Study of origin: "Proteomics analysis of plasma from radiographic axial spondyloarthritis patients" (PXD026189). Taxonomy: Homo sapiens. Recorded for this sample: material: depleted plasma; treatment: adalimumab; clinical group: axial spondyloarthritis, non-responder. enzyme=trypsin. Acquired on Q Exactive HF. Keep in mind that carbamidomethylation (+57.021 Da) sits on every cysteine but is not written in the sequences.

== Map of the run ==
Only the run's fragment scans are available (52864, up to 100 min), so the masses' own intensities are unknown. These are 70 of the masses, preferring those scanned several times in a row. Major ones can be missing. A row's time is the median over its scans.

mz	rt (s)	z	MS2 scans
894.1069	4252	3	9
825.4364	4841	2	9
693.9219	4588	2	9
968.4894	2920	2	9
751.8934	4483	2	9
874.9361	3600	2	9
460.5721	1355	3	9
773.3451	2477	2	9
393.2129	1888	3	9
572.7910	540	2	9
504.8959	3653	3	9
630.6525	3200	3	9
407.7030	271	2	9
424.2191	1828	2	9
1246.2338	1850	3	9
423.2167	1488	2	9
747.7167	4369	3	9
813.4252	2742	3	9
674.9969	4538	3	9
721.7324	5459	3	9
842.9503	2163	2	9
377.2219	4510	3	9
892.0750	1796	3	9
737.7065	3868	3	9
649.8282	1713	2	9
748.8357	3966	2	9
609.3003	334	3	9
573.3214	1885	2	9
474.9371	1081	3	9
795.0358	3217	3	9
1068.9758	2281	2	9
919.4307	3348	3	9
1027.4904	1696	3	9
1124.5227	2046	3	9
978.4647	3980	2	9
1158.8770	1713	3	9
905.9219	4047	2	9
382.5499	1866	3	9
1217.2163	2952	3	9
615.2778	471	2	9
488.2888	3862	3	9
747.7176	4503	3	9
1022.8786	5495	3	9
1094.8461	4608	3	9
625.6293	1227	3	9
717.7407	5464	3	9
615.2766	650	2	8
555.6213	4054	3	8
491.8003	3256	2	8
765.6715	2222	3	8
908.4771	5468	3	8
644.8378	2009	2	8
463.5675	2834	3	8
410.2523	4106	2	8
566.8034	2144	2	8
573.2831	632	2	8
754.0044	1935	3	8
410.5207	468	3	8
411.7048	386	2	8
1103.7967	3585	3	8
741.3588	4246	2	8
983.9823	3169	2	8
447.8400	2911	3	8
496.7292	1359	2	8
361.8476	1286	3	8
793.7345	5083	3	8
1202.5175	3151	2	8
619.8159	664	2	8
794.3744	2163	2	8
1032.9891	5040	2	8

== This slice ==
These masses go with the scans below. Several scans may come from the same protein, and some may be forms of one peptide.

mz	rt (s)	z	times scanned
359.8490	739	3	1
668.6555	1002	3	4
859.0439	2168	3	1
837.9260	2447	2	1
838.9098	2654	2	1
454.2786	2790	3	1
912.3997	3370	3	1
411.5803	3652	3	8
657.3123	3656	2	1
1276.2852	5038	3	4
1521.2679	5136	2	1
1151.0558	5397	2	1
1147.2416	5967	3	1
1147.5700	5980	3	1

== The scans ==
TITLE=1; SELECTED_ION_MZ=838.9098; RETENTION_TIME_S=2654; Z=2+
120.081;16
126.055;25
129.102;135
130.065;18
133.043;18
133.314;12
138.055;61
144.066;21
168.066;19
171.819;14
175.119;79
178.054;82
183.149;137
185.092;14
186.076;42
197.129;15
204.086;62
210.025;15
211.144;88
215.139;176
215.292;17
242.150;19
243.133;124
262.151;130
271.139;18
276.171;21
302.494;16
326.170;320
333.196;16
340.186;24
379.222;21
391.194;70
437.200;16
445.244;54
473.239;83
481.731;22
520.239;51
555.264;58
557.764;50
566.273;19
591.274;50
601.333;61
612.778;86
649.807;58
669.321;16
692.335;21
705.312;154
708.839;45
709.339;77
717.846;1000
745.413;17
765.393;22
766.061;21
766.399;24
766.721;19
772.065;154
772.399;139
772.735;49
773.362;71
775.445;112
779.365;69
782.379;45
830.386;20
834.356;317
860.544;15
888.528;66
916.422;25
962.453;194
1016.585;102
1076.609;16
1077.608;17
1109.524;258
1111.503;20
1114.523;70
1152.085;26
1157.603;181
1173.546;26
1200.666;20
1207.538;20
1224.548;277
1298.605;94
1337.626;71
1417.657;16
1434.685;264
Interpreted peaks: 175.12 [y1], 262.15 [y2], 391.19 [y3], 520.24 [y4], 591.27 [y5], 705.31 [y6], 834.36 [y7], 962.45 [y8], 481.73 [y8²⁺], 1109.52 [y9], 555.26 [y9²⁺], 1224.55 [y10], 612.78 [y10²⁺], 1337.63 [y11], 669.32 [y11²⁺], 1434.69 [y12], 717.85 [y12²⁺], 243.13 [b2], 340.19 [b3], 1417.66 [y12-NH3], 708.84 [y12-H2O²⁺], 709.34 [y12-NH3²⁺], 773.36 [y13-H2O²⁺], 215.14 [a2], 183.15 [int PL-CO], 211.14 [int PL], 276.17 [int FK], 326.17 [int PLD], 473.24 [int PLDF], 601.33 [int PLDFK], 120.08 [immonium F]
Shortlist:
* LQ[Deamidated]PLDFKENAEQ[Deamidated]SR 99%
From: Antithrombin-III (SERPINC1, P01008)

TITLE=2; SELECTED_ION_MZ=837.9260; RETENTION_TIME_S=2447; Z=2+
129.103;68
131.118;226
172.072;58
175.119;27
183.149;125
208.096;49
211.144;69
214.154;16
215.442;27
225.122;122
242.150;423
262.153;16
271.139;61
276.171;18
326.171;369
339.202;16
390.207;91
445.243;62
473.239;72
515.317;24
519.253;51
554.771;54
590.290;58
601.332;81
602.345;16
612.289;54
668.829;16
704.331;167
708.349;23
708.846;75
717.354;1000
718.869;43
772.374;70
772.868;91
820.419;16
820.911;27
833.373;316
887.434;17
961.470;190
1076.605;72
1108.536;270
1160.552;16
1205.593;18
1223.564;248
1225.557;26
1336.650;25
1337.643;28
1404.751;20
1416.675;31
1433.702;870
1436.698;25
Interpreted peaks: 175.12 [y1], 262.15 [y2], 390.21 [y3], 519.25 [y4], 590.29 [y5], 704.33 [y6], 833.37 [y7], 961.47 [y8], 1108.54 [y9], 554.77 [y9²⁺], 1223.56 [y10], 612.29 [y10²⁺], 1336.65 [y11], 668.83 [y11²⁺], 1433.70 [y12], 717.35 [y12²⁺], 242.15 [b2], 339.20 [b3], 1416.68 [y12-NH3], 708.35 [y12-H2O²⁺], 708.85 [y12-NH3²⁺], 772.37 [y13-H2O²⁺], 772.87 [y13-NH3²⁺], 225.12 [b2-NH3], 214.15 [a2], 183.15 [int PL-CO], 211.14 [int PL], 276.17 [int FK], 326.17 [int PLD], 473.24 [int PLDF], 601.33 [int PLDFK], 1337.64 [y11 M+1]
Shortlist:
* LQPLDFKENAEQSR 99%
From: Antithrombin-III (SERPINC1, P01008)

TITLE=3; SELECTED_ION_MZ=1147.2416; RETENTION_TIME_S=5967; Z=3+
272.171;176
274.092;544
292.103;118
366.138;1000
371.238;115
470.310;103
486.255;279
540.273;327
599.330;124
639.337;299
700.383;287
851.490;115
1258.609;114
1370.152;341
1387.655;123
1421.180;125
Interpreted peaks: 272.17 [y2], 540.27 [y4], 639.34 [y5], 851.49 [y7], 1258.61 [y10], 1387.66 [y11], 1370.15 [y22²⁺], 486.26 [b4], 599.33 [b5], 700.38 [b6]
Shortlist:
* VEKELTPEVLQEWLDELEEMM[Oxidation]LVVHMPR selected as M+1 55%
* VEKELTPEVLQEWLDELEEM[Oxidation]MLVVHMPR selected as M+1 35%
Too few site-determining ions to place the modification firmly.
From: Antithrombin-III (SERPINC1, P01008)

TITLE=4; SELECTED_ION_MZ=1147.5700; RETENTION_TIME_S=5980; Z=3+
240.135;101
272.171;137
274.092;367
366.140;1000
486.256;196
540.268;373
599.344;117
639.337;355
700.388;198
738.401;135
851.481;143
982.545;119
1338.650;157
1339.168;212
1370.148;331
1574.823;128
Interpreted peaks: 272.17 [y2], 540.27 [y4], 639.34 [y5], 738.40 [y6], 851.48 [y7], 982.55 [y8], 1370.15 [y22²⁺], 486.26 [b4], 599.34 [b5], 700.39 [b6]
Shortlist:
* VEKELTPEVLQEWLDELEEM[Oxidation]MLVVHMPR selected as M+2 45%
* VEKELTPEVLQEW[Oxidation]LDELEEMMLVVHMPR selected as M+2 30%
* VEKELTPEVLQEWLDELEEMM[Oxidation]LVVHMPR selected as M+2 10%
Too few site-determining ions to place the modification firmly.
From: Antithrombin-III (SERPINC1, P01008)

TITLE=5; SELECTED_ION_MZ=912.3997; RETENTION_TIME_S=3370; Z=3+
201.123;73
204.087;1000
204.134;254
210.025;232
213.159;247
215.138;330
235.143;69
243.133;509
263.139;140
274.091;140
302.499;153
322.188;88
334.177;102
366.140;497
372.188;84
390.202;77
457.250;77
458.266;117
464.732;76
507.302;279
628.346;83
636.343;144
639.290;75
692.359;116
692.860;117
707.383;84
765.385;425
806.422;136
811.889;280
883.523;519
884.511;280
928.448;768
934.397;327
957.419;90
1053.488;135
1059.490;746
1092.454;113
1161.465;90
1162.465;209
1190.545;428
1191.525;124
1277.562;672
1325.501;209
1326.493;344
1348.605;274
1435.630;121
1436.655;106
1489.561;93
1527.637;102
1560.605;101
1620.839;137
Interpreted peaks: 322.19 [y2], 507.30 [y4], 636.34 [y5], 765.39 [y6], 928.45 [y7], 464.73 [y7²⁺], 1059.49 [y8], 1190.55 [y9], 1277.56 [y10], 639.29 [y10²⁺], 1348.61 [y11], 1435.63 [y12], 243.13 [b2], 390.20 [b3], 1053.49 [b9], 372.19 [b3-H2O], 1527.64 [b14-H2O], 215.14 [a2]
Shortlist:
* ELFYKADGESCSASMMYQ[Deamidated]EGKFR 99%
From: Antithrombin-III (SERPINC1, P01008)

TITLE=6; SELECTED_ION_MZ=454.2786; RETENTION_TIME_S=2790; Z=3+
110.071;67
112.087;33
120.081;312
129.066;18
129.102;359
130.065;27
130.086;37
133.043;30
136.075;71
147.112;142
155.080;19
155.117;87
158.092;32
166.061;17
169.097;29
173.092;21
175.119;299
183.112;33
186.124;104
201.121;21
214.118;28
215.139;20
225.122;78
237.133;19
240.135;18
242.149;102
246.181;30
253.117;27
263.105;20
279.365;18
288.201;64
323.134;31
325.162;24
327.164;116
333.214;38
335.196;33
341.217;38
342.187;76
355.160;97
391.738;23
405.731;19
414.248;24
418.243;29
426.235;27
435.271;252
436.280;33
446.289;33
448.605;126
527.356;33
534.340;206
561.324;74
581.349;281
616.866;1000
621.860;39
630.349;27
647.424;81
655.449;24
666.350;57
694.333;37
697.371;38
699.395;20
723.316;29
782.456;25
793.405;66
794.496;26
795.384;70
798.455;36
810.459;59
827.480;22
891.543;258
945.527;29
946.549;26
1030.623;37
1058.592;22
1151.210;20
Interpreted peaks: 175.12 [y1], 288.20 [y2], 435.27 [y3], 534.34 [y4], 647.42 [y5], 794.50 [y6], 891.54 [y7], 581.35 [y9²⁺], 616.87 [y10²⁺], 414.25 [b7²⁺], 158.09 [y1-NH3], 418.24 [y3-NH3], 1030.62 [y8-NH3], 183.11 [b2-NH3], 697.37 [b6-NH3], 810.46 [b7-NH3], 405.73 [b7-NH3²⁺], 448.61 [p-NH3³⁺], 342.19 [int ANR], 112.09 [immonium R-NH3], 120.08 [immonium F]
Shortlist:
* KANRPFLVFIR 99%
From: Antithrombin-III (SERPINC1, P01008)

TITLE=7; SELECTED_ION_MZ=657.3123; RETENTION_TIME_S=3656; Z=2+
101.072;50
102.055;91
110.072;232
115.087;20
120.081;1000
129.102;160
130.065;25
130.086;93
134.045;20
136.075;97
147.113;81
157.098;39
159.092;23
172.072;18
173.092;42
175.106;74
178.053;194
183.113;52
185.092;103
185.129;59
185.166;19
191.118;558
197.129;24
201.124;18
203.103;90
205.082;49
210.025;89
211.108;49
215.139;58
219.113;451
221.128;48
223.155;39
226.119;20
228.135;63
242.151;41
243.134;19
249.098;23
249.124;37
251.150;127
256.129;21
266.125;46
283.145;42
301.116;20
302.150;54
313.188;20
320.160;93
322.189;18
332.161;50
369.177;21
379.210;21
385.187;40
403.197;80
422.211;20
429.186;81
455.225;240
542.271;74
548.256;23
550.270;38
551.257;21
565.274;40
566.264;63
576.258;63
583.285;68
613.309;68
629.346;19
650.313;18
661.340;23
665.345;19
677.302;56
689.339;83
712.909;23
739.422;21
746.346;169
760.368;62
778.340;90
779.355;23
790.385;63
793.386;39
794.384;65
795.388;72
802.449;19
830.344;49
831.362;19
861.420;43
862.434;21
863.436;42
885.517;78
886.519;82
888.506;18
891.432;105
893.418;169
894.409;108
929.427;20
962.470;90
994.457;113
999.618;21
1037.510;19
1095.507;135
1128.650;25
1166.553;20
Interpreted peaks: 134.05 [y1], 205.08 [y2], 455.23 [y4], 583.29 [y5], 746.35 [y6], 893.42 [y7], 994.46 [y8], 1095.51 [y9], 548.26 [y9²⁺], 1166.55 [y10], 219.11 [b2], 320.16 [b3], 565.27 [y5-H2O], 302.15 [b3-H2O], 403.20 [b4-H2O], 550.27 [b5-H2O], 191.12 [a2], 173.09 [int AT], 175.11 [int TT-CO], 185.09 [int TT-H2O], 185.13 [int LA], 203.10 [int TT], 221.13 [int TF-CO], 223.16 [int HL-CO], 249.12 [int TF], 251.15 [int HL], 266.13 [int QH], 322.19 [int HLA], 379.21 [int QHL], 429.19 [int YQH], 542.27 [int YQHL], 576.26 [int FYQH], 101.07 [immonium Q], 110.07 [immonium H], 120.08 [immonium F], 136.08 [immonium Y]
Shortlist:
* FATTFYQHLAD 99%
From: Antithrombin-III (SERPINC1, P01008)

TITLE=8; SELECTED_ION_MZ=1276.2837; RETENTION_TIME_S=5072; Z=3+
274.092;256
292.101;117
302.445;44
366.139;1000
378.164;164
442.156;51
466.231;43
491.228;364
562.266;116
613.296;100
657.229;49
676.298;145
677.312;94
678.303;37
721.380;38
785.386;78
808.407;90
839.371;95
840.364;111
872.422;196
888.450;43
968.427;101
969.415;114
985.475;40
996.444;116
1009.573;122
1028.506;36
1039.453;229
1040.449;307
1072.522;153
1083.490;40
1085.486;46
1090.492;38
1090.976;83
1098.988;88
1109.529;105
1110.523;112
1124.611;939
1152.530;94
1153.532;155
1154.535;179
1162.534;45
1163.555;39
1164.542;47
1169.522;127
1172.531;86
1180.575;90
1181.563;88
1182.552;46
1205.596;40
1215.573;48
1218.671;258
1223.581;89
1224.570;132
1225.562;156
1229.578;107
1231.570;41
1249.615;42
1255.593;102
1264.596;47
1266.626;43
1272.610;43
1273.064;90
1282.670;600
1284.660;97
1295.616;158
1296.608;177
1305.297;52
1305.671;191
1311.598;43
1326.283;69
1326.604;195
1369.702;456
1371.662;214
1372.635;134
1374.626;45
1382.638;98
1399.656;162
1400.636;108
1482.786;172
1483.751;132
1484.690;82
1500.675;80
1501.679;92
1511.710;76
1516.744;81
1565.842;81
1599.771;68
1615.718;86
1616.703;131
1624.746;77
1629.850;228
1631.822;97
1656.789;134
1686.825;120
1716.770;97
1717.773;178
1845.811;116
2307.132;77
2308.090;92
Interpreted peaks: 466.23 [y4], 613.30 [y5], 785.39 [y7], 872.42 [y8], 1072.52 [y10], 1282.67 [y12], 1369.70 [y13], 1482.79 [y14], 1629.85 [y15], 996.44 [b8], 1109.53 [b9], 1180.58 [b10], 1295.62 [b11], 1382.64 [b12], 1624.75 [b14], 1098.99 [b19²⁺], 1172.53 [b20²⁺], 1272.61 [b22²⁺], 378.16 [y3-NH3], 1218.67 [y12-CH4SO], 1163.56 [b10-NH3], 1090.49 [b19-NH3²⁺]
Shortlist:
* FATTFYQHLADSKNDN[Deamidated]DNIFLSPLSISTAFAM[Oxidation]TK selected as M+1 55%
* FATTFYQHLADSKNDNDN[Deamidated]IFLSPLSISTAFAM[Oxidation]TK selected as M+1 30%
From: Antithrombin-III (SERPINC1, P01008)

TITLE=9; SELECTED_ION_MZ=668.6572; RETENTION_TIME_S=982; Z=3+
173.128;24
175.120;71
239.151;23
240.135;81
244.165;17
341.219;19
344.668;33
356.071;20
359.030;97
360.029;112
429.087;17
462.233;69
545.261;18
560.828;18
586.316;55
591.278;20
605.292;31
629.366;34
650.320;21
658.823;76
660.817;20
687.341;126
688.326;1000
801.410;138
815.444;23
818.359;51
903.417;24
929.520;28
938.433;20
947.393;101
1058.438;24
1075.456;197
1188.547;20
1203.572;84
Interpreted peaks: 175.12 [y1], 462.23 [y4], 591.28 [y5], 688.33 [y6], 344.67 [y6²⁺], 801.41 [y7], 929.52 [y8], 938.43 [y17²⁺], 545.26 [b5], 818.36 [b8], 947.39 [b9], 1075.46 [b10], 1203.57 [b11], 658.82 [b12²⁺], 1058.44 [b10-NH3]
Shortlist:
* KATEDEGSEQKIPEATN[Deamidated]R 95%
From: Antithrombin-III (SERPINC1, P01008)

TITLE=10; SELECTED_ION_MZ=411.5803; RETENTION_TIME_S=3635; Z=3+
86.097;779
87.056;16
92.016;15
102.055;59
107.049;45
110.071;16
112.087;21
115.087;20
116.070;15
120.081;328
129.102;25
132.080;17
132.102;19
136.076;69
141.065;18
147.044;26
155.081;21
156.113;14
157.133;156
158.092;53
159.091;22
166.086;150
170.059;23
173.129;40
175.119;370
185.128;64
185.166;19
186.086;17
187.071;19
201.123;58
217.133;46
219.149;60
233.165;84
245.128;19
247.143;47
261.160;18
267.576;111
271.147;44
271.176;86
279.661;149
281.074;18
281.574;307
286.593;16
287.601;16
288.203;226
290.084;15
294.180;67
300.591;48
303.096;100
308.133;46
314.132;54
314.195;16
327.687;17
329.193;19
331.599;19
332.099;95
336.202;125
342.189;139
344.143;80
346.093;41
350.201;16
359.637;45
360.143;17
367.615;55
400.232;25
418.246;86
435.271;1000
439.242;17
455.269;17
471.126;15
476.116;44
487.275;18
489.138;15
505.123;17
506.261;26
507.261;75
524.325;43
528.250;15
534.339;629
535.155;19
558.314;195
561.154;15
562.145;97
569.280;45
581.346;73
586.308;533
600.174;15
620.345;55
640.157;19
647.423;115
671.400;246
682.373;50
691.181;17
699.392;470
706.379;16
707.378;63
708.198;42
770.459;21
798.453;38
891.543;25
Compared with scan 6, the neutral mass is about 128.09 Da lighter. Shared peaks include scan 6's y1, y2, y3, y4, y5, y7 and y9²⁺. Shifted by that mass, divided by the ion's charge: that scan's b7²⁺ to 350.20 (b6²⁺ here).
Interpreted peaks: 175.12 [y1], 288.20 [y2], 435.27 [y3], 534.34 [y4], 647.42 [y5], 891.54 [y7], 524.33 [y8²⁺], 581.35 [y9²⁺], 186.09 [b2], 342.19 [b3], 439.24 [b4], 586.31 [b5], 699.39 [b6], 350.20 [b6²⁺], 271.18 [y2-NH3], 418.25 [y3-NH3], 569.28 [b5-NH3], 158.09 [a2], 314.20 [a3], 558.31 [a5], 671.40 [a6], 217.13 [int PF-CO], 219.15 [int VF-CO], 233.17 [int FL-CO], 245.13 [int PF], 247.14 [int VF], 261.16 [int FL], 86.10 [immonium L/I], 87.06 [immonium N], 112.09 [immonium R-NH3], 120.08 [immonium F]
Shortlist:
* ANRPFLVFIR 99%
From: Antithrombin-III (SERPINC1, P01008)

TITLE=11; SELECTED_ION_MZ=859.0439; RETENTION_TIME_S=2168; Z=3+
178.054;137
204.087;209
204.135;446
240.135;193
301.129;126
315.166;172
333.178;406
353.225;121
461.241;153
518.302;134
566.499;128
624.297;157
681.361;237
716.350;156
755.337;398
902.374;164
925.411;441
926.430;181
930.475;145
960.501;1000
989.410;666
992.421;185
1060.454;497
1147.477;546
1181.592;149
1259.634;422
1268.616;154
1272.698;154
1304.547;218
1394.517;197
Interpreted peaks: 204.14 [y2], 333.18 [y3], 461.24 [y4], 624.30 [y5], 755.34 [y6], 902.37 [y7], 989.41 [y8], 1060.45 [y9], 1147.48 [y10], 1394.52 [y12], 518.30 [b4], 681.36 [b5], 1181.59 [b10], 1268.62 [b11], 315.17 [y3-H2O], 925.41 [y8-CH4SO], 240.14 [b2-H2O], 353.23 [b3-H2O]
Shortlist:
* KELFYKADGESCSASM[Oxidation]MYQEGK 85%
* KELFYKADGESCSASMM[Oxidation]YQEGK 15%
Too few site-determining ions to place the modification firmly.
From: Antithrombin-III (SERPINC1, P01008)

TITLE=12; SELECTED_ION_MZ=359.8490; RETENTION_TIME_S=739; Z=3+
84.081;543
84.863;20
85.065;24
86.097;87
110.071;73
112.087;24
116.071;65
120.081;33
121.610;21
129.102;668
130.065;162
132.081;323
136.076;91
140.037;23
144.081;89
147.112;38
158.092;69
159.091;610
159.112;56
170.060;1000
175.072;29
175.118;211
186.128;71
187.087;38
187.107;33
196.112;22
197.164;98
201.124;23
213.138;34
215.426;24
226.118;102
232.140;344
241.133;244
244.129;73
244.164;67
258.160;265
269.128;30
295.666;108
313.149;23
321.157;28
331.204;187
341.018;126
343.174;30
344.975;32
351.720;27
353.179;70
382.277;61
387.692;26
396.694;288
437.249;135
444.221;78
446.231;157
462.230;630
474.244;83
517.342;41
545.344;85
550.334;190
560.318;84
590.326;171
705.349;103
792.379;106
Interpreted peaks: 175.12 [y1], 232.14 [y2], 462.23 [y4], 590.33 [y5], 295.67 [y5²⁺], 705.35 [y6], 353.18 [y6²⁺], 792.38 [y7], 396.69 [y7²⁺], 446.23 [y8²⁺], 158.09 [y1-NH3], 343.17 [y3-H2O], 444.22 [y4-H2O], 387.69 [y7-H2O²⁺], 258.16 [a2], 84.08 [immonium K-NH3], 112.09 [immonium R-NH3], 159.09 [immonium W]
Shortlist:
* WVSN[Deamidated]KTEGR 99%
From: Antithrombin-III (SERPINC1, P01008)

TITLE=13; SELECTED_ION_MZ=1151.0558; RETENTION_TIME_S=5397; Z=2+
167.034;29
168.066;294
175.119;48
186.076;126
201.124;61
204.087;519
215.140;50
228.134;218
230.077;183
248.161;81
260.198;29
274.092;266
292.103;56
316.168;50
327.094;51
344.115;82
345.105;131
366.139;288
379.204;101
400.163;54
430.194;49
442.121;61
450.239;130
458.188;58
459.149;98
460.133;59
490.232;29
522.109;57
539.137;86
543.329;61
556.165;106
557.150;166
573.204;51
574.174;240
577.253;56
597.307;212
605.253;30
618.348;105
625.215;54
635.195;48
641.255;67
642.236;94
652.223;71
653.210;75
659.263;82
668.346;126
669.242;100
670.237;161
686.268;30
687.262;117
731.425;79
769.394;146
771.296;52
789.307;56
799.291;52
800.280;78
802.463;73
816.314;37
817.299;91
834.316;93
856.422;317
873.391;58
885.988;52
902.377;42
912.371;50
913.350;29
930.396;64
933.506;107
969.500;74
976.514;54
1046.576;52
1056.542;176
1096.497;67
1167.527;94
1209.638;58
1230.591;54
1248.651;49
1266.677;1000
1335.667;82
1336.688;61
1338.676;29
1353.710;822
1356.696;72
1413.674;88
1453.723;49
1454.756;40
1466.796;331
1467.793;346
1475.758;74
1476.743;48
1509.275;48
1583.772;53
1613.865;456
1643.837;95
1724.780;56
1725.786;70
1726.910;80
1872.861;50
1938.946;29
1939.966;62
Interpreted peaks: 248.16 [y2], 379.20 [y3], 450.24 [y4], 597.31 [y5], 668.35 [y6], 769.39 [y7], 856.42 [y8], 969.50 [y9], 1056.54 [y10], 1266.68 [y12], 1353.71 [y13], 1466.80 [y14], 1613.87 [y15], 230.08 [b2], 345.11 [b3], 460.13 [b4], 574.17 [b5], 687.26 [b6], 1336.69 [y13-NH3], 327.09 [b3-H2O], 442.12 [b4-H2O], 556.17 [b5-H2O], 557.15 [b5-NH3], 669.24 [b6-H2O], 670.24 [b6-NH3], 816.31 [b7-H2O], 817.30 [b7-NH3], 930.40 [b8-NH3], 659.26 [a6], 201.12 [int LS], 228.13 [int NI], 458.19 [int N[Deamidated]DNI], 490.23 [int DNIF], 1467.79 [y14 M+1]
Shortlist:
* NDN[Deamidated]DNIFLSPLSISTAFAMTK selected as M+1 75%
* NDNDN[Deamidated]IFLSPLSISTAFAMTK selected as M+1 15%
From: Antithrombin-III (SERPINC1, P01008)

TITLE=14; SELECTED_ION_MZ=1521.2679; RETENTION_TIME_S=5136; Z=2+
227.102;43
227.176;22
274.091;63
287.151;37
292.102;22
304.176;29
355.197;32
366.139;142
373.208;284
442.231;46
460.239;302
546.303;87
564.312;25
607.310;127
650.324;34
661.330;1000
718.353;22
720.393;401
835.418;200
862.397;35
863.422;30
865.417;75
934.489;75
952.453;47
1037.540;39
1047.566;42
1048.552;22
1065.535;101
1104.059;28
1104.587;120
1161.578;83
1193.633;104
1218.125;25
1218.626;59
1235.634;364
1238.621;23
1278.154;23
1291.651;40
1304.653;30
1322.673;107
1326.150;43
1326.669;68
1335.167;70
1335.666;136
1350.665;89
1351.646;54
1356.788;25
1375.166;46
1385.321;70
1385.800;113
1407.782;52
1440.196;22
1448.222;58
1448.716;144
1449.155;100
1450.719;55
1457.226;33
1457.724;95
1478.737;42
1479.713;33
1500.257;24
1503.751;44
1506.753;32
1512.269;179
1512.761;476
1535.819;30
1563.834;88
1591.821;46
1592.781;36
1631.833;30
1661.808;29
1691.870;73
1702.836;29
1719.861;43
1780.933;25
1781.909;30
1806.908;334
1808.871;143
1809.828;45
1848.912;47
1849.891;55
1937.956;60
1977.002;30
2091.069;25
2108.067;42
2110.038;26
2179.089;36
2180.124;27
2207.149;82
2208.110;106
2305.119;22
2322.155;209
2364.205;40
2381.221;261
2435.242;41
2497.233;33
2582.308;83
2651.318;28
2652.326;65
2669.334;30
Interpreted peaks: 373.21 [y3], 460.24 [y4], 607.31 [y5], 720.39 [y6], 835.42 [y7], 934.49 [y8], 1047.57 [y9], 1104.59 [y10], 1235.63 [y11], 1350.67 [y12], 1478.74 [y13], 1591.82 [y14], 1719.86 [y15], 1848.91 [y16], 1977.00 [y17], 2381.22 [y21], 304.18 [b2], 546.30 [b4], 661.33 [b5], 718.35 [b6], 865.42 [b7], 952.45 [b8], 1065.54 [b9], 1193.63 [b10], 1322.67 [b11], 1450.72 [b12], 1563.83 [b13], 1691.87 [b14], 1806.91 [b15], 1937.96 [b16], 2108.07 [b18], 2207.15 [b19], 1104.06 [b19²⁺], 2322.16 [b20], 1161.58 [b20²⁺], 2435.24 [b21], 1218.13 [b21²⁺], 2582.31 [b22], 1291.65 [b22²⁺], 2669.33 [b23], 1335.17 [b23²⁺], 1448.22 [b25²⁺], 355.20 [y3-H2O], 442.23 [y4-H2O], 1218.63 [y11-NH3], 1702.84 [y15-NH3], 2364.21 [y21-NH3], 287.15 [b2-NH3], 1304.65 [b11-H2O], 2305.12 [b20-NH3], 2651.32 [b23-H2O], 2652.33 [b23-NH3], 1326.15 [b23-H2O²⁺], 1326.67 [b23-NH3²⁺], 1375.17 [b24-NH3²⁺], 1037.54 [a9], 1535.82 [a13], 1512.27 [p-H2O²⁺], 1512.76 [p-NH3²⁺], 227.10 [int PE], 1335.67 [b23²⁺ M+1], 1448.72 [b25²⁺ M+1]
Shortlist:
* FRIEDGFSLKEQLQDMGLVDLFSPEK 99%
From: Antithrombin-III (SERPINC1, P01008)

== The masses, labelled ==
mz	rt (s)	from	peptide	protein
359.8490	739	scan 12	WVSN[Deamidated]KTEGR	SERPINC1
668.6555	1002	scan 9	KATEDEGSEQKIPEATN[Deamidated]R	SERPINC1
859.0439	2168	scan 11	KELFYKADGESCSASM[Oxidation]MYQEGK (site uncertain)	SERPINC1
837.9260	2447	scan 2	LQPLDFKENAEQSR	SERPINC1
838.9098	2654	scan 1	LQ[Deamidated]PLDFKENAEQ[Deamidated]SR	SERPINC1
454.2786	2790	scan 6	KANRPFLVFIR	SERPINC1
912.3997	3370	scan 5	ELFYKADGESCSASMMYQ[Deamidated]EGKFR	SERPINC1
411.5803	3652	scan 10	ANRPFLVFIR	SERPINC1
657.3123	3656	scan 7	FATTFYQHLAD	SERPINC1
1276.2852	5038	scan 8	FATTFYQHLADSKNDN[Deamidated]DNIFLSPLSISTAFAM[Oxidation]TK selected as M+1 (uncertain)	SERPINC1
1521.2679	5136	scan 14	FRIEDGFSLKEQLQDMGLVDLFSPEK	SERPINC1
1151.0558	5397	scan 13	NDN[Deamidated]DNIFLSPLSISTAFAMTK selected as M+1 (uncertain)	SERPINC1
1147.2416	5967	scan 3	VEKELTPEVLQEWLDELEEMM[Oxidation]LVVHMPR selected as M+1 (site uncertain)	SERPINC1
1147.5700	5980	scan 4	VEKELTPEVLQEWLDELEEM[Oxidation]MLVVHMPR selected as M+2 (site uncertain)	SERPINC1

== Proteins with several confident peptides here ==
- Scans 1, 2, 3, 4, 5, 6, 7, 8, 9, 10, 11, 12, 13 and 14: 12 peptides of Antithrombin-III (SERPINC1, P01008). These scans cover residues 61-78, 90-123, 202-215, 221-229, 268-291, 327-380 and 435-445 of its 464 residues.